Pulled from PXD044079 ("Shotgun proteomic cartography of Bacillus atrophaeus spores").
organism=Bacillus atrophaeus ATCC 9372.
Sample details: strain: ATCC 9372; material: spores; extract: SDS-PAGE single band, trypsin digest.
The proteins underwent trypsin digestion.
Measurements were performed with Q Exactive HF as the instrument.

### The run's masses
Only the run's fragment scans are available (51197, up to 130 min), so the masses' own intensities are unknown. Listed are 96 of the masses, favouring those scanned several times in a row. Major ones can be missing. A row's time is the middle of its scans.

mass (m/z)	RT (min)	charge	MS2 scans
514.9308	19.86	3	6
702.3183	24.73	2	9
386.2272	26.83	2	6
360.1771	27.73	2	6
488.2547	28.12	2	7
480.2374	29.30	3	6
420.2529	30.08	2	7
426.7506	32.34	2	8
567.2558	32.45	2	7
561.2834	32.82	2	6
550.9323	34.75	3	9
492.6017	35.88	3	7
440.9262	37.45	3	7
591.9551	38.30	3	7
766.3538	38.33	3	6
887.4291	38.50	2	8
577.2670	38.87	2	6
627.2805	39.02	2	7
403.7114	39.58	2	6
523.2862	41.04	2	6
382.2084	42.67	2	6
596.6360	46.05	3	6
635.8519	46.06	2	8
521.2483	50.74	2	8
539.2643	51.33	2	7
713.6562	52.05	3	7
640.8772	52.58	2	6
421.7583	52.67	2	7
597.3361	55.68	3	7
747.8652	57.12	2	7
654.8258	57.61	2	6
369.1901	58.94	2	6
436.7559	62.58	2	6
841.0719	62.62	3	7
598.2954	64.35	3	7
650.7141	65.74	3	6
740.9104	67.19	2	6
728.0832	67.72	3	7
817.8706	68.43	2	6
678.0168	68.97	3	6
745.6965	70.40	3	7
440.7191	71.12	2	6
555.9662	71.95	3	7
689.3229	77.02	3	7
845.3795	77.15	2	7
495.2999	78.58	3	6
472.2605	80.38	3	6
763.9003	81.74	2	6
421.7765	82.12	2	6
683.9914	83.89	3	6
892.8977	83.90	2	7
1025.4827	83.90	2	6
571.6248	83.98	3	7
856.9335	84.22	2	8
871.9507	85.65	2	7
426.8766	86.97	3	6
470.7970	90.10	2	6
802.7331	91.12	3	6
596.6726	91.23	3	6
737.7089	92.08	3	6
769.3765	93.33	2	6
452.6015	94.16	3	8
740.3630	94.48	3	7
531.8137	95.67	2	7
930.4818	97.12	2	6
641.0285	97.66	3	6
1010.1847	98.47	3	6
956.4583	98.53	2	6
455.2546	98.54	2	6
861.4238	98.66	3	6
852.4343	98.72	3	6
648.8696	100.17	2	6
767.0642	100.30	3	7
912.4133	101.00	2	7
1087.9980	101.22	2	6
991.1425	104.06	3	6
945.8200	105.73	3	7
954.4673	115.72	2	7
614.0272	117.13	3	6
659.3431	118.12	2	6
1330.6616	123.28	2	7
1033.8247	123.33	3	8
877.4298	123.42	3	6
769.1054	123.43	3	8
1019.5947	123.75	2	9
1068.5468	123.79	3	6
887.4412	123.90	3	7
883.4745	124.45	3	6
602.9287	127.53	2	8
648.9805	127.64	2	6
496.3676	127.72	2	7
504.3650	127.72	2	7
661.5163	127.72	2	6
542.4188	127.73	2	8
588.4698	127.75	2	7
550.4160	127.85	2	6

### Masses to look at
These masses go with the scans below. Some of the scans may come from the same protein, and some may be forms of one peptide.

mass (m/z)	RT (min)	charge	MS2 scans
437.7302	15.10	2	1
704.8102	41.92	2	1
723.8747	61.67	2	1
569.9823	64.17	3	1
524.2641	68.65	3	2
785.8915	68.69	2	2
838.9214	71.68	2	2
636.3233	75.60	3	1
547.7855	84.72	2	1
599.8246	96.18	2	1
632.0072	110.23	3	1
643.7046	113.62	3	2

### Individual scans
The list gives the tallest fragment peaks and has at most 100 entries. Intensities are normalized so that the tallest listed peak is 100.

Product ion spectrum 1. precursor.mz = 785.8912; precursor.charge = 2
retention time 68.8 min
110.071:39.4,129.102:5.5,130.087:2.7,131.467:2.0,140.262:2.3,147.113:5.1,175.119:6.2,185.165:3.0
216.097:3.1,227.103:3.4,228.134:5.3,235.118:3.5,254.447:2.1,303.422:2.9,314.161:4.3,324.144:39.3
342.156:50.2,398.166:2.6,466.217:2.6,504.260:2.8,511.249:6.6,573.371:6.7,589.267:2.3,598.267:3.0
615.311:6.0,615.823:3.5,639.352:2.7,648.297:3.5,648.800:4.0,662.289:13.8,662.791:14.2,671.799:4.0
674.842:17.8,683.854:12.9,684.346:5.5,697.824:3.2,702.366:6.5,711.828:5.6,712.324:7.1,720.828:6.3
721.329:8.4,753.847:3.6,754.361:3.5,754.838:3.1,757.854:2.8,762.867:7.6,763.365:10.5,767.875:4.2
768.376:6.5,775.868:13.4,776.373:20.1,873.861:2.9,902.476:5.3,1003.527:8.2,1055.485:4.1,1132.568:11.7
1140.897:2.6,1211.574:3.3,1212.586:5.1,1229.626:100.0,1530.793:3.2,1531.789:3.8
Assignments:
y1 +R	175.12
y5	702.37
y7 +TV	902.48
y8 +T	1003.53
y9 +E	1132.57
y10 +P	1229.63
y10 2+	615.31
y11 2+ +H	683.85
b3 +GFH	342.16
b9	1055.49
y10-NH3	1212.59
y11-H2O 2+	674.84
b3-H2O	324.14
a3	314.16
int PE	227.10
int QV	228.13
int HP	235.12
imm H	110.07
Likeliest peptide: GFHPETTVWNQVR 0.99
Source protein: Nucleotidyltransferase-like domain-containing protein (BATR1942_01950, A0ABM5LU24)

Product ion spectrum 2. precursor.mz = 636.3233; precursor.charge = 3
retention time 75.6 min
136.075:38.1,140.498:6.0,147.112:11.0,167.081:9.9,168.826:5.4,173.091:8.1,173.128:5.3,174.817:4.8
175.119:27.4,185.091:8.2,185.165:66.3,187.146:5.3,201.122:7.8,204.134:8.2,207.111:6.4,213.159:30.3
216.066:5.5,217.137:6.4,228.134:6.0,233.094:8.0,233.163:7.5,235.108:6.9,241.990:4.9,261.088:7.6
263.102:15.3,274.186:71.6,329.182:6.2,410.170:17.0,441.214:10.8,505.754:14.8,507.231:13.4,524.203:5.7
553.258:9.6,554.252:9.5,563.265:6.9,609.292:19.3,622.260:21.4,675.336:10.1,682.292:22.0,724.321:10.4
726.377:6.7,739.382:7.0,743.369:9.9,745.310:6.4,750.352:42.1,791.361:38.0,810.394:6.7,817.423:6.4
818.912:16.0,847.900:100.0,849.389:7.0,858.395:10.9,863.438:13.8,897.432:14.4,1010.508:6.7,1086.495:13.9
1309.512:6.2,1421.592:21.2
Assignments:
y1 +R	175.12
y2 +V	274.19
y5 +GYD	609.29
y6 +D	724.32
y14 2+	791.36
y15 2+ +I	847.90
y16 2+ +V	897.43
b2 +IV	213.16
b16-NH3 2+	858.40
a2	185.17
int AT	173.09
imm Y	136.08
Likeliest peptide: IVIGATREDDIDGYDVR 0.90
Source protein: FAD dependent oxidoreductase (BATR1942_02395, A0ABM5LUB5)

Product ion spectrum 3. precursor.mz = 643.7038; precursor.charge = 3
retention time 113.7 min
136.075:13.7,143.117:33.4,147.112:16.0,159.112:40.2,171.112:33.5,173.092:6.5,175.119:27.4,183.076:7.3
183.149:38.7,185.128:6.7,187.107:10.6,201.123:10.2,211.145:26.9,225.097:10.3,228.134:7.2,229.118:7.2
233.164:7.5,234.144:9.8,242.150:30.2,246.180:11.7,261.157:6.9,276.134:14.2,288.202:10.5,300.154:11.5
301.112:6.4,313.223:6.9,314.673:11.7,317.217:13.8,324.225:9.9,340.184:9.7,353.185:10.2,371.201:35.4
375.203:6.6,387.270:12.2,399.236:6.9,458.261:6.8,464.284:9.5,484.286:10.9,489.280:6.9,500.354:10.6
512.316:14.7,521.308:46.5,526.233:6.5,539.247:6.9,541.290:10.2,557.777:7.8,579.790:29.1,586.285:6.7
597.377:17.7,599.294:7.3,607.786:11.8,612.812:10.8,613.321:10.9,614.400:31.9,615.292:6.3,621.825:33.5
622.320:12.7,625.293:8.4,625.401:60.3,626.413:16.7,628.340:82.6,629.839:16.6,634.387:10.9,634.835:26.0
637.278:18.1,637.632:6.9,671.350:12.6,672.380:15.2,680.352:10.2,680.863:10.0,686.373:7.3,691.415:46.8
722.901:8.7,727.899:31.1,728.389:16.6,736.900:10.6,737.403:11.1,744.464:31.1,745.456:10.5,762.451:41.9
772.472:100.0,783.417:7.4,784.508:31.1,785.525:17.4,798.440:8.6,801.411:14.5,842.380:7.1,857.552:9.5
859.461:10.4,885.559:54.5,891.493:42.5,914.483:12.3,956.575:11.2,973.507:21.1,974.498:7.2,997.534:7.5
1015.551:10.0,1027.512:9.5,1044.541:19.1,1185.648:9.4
Assignments:
y1 +K	147.11
y2 +S	234.14
y3 +H	371.20
y4 +I	484.29
y5 +L	597.38
y7 +DF	859.46
y8 +N	973.51
y9 +A	1044.54
b3 +RLE	399.24
b4 +L	512.32
b5 +L	625.40
b6 +F	772.47
b7 +L	885.56
b8 +A	956.58
b10 +ND	1185.65
y9-NH3	1027.51
a7	857.55
int AND	301.11
Likeliest peptide: RLELLFLANDFLIHSK 0.99
Source protein: Nucleotidyltransferase-like domain-containing protein (BATR1942_01950, A0ABM5LU24)
Another precursor seems to contribute: VAAVEAEGDAQTGINIVLR (3+, m/z 642.68): b2 171.11, y1 175.12, b3 242.15, y2 288.20, y3 387.27, y4 500.35, y5 614.40, b9 842.38

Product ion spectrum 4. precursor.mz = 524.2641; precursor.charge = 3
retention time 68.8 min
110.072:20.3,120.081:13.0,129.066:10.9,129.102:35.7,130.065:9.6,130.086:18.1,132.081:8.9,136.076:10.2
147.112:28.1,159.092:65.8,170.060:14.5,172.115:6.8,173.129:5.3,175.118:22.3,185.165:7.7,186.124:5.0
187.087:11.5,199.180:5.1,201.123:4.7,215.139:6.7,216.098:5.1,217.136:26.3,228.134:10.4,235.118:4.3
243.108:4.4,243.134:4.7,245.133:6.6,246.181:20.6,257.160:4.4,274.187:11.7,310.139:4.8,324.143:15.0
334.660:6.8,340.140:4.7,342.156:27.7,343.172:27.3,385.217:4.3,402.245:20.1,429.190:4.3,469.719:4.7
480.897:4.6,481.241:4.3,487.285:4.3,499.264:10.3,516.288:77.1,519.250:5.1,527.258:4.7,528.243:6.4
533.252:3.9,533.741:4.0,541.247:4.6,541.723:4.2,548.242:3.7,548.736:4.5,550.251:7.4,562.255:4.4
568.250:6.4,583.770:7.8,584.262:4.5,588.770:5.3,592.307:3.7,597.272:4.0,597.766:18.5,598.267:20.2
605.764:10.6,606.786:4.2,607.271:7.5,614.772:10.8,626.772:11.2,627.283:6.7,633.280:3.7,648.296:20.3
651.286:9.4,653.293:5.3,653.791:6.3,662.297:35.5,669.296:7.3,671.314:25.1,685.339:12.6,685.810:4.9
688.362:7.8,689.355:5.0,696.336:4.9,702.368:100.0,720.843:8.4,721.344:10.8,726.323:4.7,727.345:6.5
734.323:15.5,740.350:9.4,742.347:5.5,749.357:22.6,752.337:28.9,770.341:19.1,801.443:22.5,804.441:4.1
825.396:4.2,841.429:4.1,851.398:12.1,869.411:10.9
The same neutral mass as scan 1, in a different charge state and at about the same time. Shared peaks include that scan's b3, y1 and y5.
Assignments:
y1 +R	175.12
y2 +V	274.19
y3 +Q	402.25
y4 +N	516.29
y5 +W	702.37
y6 +V	801.44
b3 +GFH	342.16
b5 +PE	568.25
b6 +T	669.30
b7 +T	770.34
b8 +V	869.41
b9 2+ +W	528.24
y2-NH3	257.16
y3-NH3	385.22
y4-NH3	499.26
y5-NH3	685.34
y5-NH3 2+	343.17
b2-H2O	187.09
b3-H2O	324.14
b6-H2O	651.29
b7-H2O	752.34
b8-H2O	851.40
b9-H2O 2+	519.25
a7	742.35
int TV-CO	173.13
int TV	201.12
int QV	228.13
int HP	235.12
int NQ	243.11
int WNQ	429.19
imm H	110.07
imm F	120.08
imm W	159.09
Likeliest peptide: GFHPETTVWNQVR 0.99
Source protein: Nucleotidyltransferase-like domain-containing protein (BATR1942_01950, A0ABM5LU24)

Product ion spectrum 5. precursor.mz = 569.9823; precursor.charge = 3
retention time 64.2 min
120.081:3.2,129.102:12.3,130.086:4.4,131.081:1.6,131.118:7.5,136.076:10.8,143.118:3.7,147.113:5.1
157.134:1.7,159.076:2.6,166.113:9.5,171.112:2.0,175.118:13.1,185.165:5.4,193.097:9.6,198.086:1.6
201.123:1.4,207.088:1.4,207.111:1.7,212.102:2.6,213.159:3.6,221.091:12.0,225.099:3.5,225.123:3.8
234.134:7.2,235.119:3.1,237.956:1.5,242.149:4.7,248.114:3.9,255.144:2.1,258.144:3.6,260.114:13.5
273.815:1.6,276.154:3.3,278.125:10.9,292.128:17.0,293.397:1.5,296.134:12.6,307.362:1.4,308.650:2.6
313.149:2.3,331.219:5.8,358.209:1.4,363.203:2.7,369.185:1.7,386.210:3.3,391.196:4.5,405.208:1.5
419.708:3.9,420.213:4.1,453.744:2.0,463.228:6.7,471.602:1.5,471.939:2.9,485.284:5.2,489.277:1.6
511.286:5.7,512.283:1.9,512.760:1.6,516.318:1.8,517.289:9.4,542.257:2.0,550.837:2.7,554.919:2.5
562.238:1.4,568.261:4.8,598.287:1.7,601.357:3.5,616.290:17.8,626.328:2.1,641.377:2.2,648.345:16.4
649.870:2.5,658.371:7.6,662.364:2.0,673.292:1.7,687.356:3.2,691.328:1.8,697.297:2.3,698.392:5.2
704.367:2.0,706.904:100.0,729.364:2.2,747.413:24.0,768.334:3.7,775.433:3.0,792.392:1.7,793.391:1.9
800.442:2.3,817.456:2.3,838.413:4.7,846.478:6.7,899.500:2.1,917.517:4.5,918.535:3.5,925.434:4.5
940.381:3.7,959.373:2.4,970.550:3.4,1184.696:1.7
Assignments:
y1 +R	175.12
y2 +R	331.22
y2 2+	166.11
y9 2+	550.84
y10 2+ +T	601.36
y11 2+ +N	658.37
y12 2+ +P	706.90
y12 3+	471.60
y13 2+ +H	775.43
y13 3+	517.29
b2 +AS	159.08
b3 +H	296.13
b8	792.39
y5-NH3	687.36
y6-NH3	800.44
y8-NH3	970.55
y8-H2O 2+	485.28
y11-NH3 2+	649.87
y12-NH3 2+	698.39
b3-H2O	278.13
a2	131.08
int PNT	313.15
Likeliest peptide: ASHPNTLAVIMIERR 0.99
Source protein: Nucleotidyltransferase-like domain-containing protein (BATR1942_01950, A0ABM5LU24)
Another precursor seems to contribute: GYAVVYVNPR (2+, m/z 569.31): b2 221.09, b3 292.13, b4 391.20, y5 648.35, y6 747.41, y7 846.48, y8 917.52

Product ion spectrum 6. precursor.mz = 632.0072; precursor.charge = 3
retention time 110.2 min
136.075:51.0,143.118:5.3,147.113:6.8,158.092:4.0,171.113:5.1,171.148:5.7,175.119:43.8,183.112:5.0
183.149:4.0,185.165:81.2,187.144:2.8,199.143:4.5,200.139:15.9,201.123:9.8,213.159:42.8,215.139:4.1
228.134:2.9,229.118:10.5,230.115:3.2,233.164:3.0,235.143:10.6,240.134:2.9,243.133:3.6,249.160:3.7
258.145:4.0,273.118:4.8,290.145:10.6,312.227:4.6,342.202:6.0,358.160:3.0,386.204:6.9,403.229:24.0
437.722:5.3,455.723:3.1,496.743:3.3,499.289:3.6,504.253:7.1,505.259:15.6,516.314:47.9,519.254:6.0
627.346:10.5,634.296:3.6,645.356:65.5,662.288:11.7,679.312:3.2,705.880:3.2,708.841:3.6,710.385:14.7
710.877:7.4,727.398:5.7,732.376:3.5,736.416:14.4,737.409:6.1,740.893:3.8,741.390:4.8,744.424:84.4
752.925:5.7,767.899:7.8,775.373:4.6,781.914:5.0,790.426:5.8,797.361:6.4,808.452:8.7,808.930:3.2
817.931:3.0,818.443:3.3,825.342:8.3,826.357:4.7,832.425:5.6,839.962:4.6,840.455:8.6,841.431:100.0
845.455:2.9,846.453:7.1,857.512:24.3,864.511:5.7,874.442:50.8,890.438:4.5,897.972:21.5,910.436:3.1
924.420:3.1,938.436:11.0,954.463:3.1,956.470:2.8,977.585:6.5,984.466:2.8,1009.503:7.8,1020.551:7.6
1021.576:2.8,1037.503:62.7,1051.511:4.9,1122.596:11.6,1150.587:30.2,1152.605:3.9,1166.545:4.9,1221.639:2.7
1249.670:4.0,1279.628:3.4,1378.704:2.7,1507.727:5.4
Assignments:
y1 +R	175.12
y2 +D	290.15
y3 +I	403.23
y4 +L	516.31
y5 +E	645.36
y6 +V	744.42
y7 +I	857.51
y11 2+	710.39
y12 2+ +D	767.90
y13 2+ +F	841.43
y14 2+ +L	897.97
b2 +VL	213.16
b7	874.44
b7 2+	437.72
b8 +Y	1037.50
b8 2+	519.25
b9 +I	1150.59
b11 +VE	1378.70
y1-NH3	158.09
y2-NH3	273.12
y3-NH3	386.20
y4-NH3	499.29
y5-H2O	627.35
y13-H2O 2+	832.43
a2	185.17
a8	1009.50
a9	1122.60
int VE-CO	201.12
int EL-CO	215.14
int VE	229.12
int EL	243.13
int IVE	342.20
imm Y	136.08
Likeliest peptide: VLFDRNEYIVELIDR 0.99
Source protein: Nucleotidyltransferase-like domain-containing protein (BATR1942_01950, A0ABM5LU24)

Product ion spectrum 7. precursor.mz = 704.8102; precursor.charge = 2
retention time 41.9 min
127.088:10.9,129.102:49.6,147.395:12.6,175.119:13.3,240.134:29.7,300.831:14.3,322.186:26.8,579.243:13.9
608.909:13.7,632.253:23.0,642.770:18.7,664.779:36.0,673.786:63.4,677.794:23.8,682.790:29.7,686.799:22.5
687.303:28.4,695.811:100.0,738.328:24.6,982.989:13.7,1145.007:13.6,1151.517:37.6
Assignments: none
Likeliest peptide: not identified

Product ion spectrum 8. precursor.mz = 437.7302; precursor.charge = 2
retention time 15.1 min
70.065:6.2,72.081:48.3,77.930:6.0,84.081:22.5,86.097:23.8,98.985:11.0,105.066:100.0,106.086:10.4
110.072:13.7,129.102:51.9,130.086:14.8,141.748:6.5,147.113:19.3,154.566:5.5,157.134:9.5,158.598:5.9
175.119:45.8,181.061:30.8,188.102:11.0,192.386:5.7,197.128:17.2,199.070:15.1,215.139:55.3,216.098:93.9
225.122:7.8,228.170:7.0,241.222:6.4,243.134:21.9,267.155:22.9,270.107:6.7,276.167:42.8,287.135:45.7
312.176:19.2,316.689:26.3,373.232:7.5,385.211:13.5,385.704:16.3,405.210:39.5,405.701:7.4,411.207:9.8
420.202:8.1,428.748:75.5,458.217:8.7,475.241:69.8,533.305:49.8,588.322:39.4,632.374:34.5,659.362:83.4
Assignments:
y1 +R	175.12
y2 +H	312.18
y3 +Y	475.24
y4 +I	588.32
y5 +A	659.36
b2 +SQ	216.10
b3 +A	287.14
y3-NH3	458.22
y6-NH3 2+	385.70
b2-NH3	199.07
b3-NH3	270.11
a2	188.10
imm L/I	86.10
imm H	110.07
Likeliest peptide: SQAIYHR 0.99
Source protein: Nucleotidyltransferase-like domain-containing protein (BATR1942_01950, A0ABM5LU24)

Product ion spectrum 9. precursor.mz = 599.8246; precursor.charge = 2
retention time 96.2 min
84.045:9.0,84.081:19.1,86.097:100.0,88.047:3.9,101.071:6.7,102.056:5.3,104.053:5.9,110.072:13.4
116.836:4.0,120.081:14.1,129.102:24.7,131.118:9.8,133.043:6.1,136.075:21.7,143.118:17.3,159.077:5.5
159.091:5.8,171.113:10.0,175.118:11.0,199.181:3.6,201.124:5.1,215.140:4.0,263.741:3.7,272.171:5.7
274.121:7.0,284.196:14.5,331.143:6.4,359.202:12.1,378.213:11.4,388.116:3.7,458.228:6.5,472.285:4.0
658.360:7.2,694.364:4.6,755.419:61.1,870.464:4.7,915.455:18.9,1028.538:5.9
Assignments:
y1 +R	175.12
y2 +P	272.17
y3 +S	359.20
y4 +I	472.29
y5 +W	658.36
y6 +P	755.42
y6 2+	378.21
y7 +C(+57.02)	915.46
y7 2+	458.23
y8 +I	1028.54
b2 +GI	171.11
b3 +I	284.20
a2	143.12
int IS	201.12
int IC(+57.02)	274.12
imm L/I	86.10
imm C(cam)	133.04
imm W	159.09
Likeliest peptide: GIIC(+57.02)PWISPR 0.99
Source protein: FAD dependent oxidoreductase (BATR1942_02395, A0ABM5LUB5)

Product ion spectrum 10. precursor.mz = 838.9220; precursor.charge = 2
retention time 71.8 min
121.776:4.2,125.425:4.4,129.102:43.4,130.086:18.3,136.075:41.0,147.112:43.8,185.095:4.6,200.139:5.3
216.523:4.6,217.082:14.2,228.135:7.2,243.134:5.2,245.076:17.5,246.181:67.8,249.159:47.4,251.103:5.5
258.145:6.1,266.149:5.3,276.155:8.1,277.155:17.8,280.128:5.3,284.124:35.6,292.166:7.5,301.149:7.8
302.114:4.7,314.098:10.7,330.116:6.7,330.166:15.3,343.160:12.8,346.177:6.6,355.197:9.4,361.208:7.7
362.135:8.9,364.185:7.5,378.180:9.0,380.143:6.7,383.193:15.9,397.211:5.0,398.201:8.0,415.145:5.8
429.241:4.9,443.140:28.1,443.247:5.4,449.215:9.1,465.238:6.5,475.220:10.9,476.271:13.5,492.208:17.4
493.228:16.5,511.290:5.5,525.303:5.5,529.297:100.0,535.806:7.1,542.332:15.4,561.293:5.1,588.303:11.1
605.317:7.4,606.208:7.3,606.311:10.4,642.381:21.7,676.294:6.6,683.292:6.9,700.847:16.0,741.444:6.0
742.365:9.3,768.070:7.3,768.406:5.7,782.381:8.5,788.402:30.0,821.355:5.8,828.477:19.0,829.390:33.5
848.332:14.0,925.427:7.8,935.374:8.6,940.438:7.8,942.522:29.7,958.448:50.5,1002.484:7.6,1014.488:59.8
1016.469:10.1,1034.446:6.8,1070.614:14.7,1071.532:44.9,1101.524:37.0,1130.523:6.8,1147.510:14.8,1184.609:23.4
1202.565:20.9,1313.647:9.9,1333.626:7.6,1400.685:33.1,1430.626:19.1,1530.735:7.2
Assignments:
y1 +K	147.11
y2 +E	276.16
y4 +SL	476.27
y5 +E	605.32
y6 +H	742.37
y7 +S	829.39
y8 +E	958.45
y9 +I	1071.53
y10 +L	1184.61
y11 +E	1313.65
y12 +S	1400.69
y12 2+	700.85
y13 2+ +Y	782.38
b2 +LY	277.16
b3 +S	364.19
b4 +E	493.23
b5 +L	606.31
b13	1530.74
y1-H2O	129.10
y1-NH3	130.09
y2-H2O	258.15
y8-H2O	940.44
b3-H2O	346.18
b4-H2O	475.22
b5-H2O	588.30
a2	249.16
int SEL	330.17
int YSE-H2O	362.14
int YSE	380.14
int SELI	443.25
imm Y	136.08
Likeliest peptide: LYSELIESHESLEK 0.99
Source protein: Nucleotidyltransferase-like domain-containing protein (BATR1942_01950, A0ABM5LU24)
Another precursor seems to contribute: AGVDMTSPEPIEAAC(+57.02)K (2+, m/z 838.39): b3 228.14, b4 343.16, y3 378.18, y4 449.22, y9 1014.49, y10 1101.52, y11 1202.57

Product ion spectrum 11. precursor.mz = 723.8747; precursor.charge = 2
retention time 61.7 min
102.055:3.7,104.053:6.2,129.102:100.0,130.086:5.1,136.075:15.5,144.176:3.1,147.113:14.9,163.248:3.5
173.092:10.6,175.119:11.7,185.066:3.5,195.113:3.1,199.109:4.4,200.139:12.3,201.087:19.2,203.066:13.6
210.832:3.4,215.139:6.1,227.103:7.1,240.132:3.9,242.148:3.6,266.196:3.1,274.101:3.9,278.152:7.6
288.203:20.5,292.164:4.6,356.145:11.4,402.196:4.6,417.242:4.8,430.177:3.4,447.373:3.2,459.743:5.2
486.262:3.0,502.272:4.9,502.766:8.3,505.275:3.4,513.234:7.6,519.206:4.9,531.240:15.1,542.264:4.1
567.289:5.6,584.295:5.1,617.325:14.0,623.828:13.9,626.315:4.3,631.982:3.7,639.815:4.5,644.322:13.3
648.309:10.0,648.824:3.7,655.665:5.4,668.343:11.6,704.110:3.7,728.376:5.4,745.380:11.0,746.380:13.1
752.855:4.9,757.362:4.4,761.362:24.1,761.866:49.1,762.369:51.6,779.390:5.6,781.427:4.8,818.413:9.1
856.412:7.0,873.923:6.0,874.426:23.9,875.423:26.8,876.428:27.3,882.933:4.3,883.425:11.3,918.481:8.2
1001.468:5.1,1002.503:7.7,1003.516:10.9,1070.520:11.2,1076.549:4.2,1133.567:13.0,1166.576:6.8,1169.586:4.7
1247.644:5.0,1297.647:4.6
Assignments:
y1 +K	147.11
y2 +M	278.15
y4 +QV	505.28
y5 +Y	668.34
y6 +L	781.43
y7 +H	918.48
y7 2+	459.74
y9 +SA	1076.55
y10 +G	1133.57
y10 2+	567.29
y11 2+ +I	623.83
b2 +AE	201.09
b8	779.39
b10 +YQ	1070.52
b11 +V	1169.59
y1-H2O	129.10
y1-NH3	130.09
b7-H2O	648.31
a2	173.09
imm E	102.06
imm M	104.05
imm Y	136.08
Likeliest peptide: AEIGSAHLYQVMK 0.99
Source protein: Nucleotidyltransferase-like domain-containing protein (BATR1942_01950, A0ABM5LU24)

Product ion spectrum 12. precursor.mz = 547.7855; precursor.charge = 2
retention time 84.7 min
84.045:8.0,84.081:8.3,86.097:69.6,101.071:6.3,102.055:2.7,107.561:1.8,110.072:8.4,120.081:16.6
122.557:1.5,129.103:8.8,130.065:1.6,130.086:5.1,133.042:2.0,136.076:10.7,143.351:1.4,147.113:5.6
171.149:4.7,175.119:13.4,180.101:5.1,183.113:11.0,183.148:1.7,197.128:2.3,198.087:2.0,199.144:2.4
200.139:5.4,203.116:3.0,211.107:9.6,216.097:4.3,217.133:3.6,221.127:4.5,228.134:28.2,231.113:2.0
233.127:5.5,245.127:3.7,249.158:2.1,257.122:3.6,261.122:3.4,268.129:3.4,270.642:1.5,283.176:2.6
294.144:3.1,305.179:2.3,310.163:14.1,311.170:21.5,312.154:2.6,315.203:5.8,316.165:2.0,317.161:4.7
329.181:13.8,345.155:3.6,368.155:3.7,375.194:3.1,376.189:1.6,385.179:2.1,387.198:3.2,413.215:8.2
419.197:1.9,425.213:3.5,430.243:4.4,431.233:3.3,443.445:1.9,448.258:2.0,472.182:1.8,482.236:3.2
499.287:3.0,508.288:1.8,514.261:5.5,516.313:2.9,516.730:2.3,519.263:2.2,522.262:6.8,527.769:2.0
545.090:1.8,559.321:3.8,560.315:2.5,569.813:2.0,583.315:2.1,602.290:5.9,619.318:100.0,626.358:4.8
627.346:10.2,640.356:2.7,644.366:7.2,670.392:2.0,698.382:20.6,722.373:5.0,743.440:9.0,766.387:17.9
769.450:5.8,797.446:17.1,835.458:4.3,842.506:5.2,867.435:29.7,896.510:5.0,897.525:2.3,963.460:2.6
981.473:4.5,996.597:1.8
Assignments:
y1 +R	175.12
y3 +AE	375.19
y4 +F	522.26
y5 +P	619.32
y5 2+	310.16
y6 +F	766.39
y7 +T	867.44
y8 +N	981.47
b2 +LN	228.13
b3 +T	329.18
y5-NH3	602.29
y7-H2O 2+	425.21
y8-H2O	963.46
y8-H2O 2+	482.24
b2-NH3	211.11
b3-H2O	311.17
b3-NH3	312.15
a2	200.14
int NT-H2O	198.09
int NT	216.10
int FP-CO	217.13
int FP	245.13
int PFA	316.17
imm E-H2O	84.05
imm L/I	86.10
imm E	102.06
imm F	120.08
Likeliest peptide: LNTFPFAER 0.99
Source protein: Nucleotidyltransferase-like domain-containing protein (BATR1942_01950, A0ABM5LU24)
Another precursor seems to contribute: IREDLAVVVQQQLK (3+, m/z 546.99): y1 147.11, b4 514.26, y4 516.31, b5 627.35, b6 698.38, y6 743.44, b7 797.45, y7 842.51

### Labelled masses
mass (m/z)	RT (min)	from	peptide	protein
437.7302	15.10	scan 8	SQAIYHR	Nucleotidyltransferase-like domain-containing protein (A0ABM5LU24)
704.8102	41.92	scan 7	unassigned	-
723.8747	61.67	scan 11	AEIGSAHLYQVMK	Nucleotidyltransferase-like domain-containing protein (A0ABM5LU24)
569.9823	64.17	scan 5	ASHPNTLAVIMIERR	Nucleotidyltransferase-like domain-containing protein (A0ABM5LU24)
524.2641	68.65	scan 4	GFHPETTVWNQVR	Nucleotidyltransferase-like domain-containing protein (A0ABM5LU24)
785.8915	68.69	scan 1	GFHPETTVWNQVR	Nucleotidyltransferase-like domain-containing protein (A0ABM5LU24)
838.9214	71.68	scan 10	LYSELIESHESLEK	Nucleotidyltransferase-like domain-containing protein (A0ABM5LU24)
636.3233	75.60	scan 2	IVIGATREDDIDGYDVR	FAD dependent oxidoreductase (A0ABM5LUB5)
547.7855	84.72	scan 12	LNTFPFAER	Nucleotidyltransferase-like domain-containing protein (A0ABM5LU24)
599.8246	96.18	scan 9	GIIC(+57.02)PWISPR	FAD dependent oxidoreductase (A0ABM5LUB5)
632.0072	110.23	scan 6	VLFDRNEYIVELIDR	Nucleotidyltransferase-like domain-containing protein (A0ABM5LU24)
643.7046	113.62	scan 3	RLELLFLANDFLIHSK	Nucleotidyltransferase-like domain-containing protein (A0ABM5LU24)

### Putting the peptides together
- Scans 1, 3, 4, 5, 6, 8, 10, 11 and 12: 8 peptides of Nucleotidyltransferase-like domain-containing protein (BATR1942_01950, A0ABM5LU24). These scans cover residues 13-27, 95-118, 168-180, 189-231 and 276-282 of its 294 residues.
- Scans 2 and 9: 2 peptides of FAD dependent oxidoreductase (BATR1942_02395, A0ABM5LUB5). These scans cover residues 44-53 and 260-276 of its 374 residues.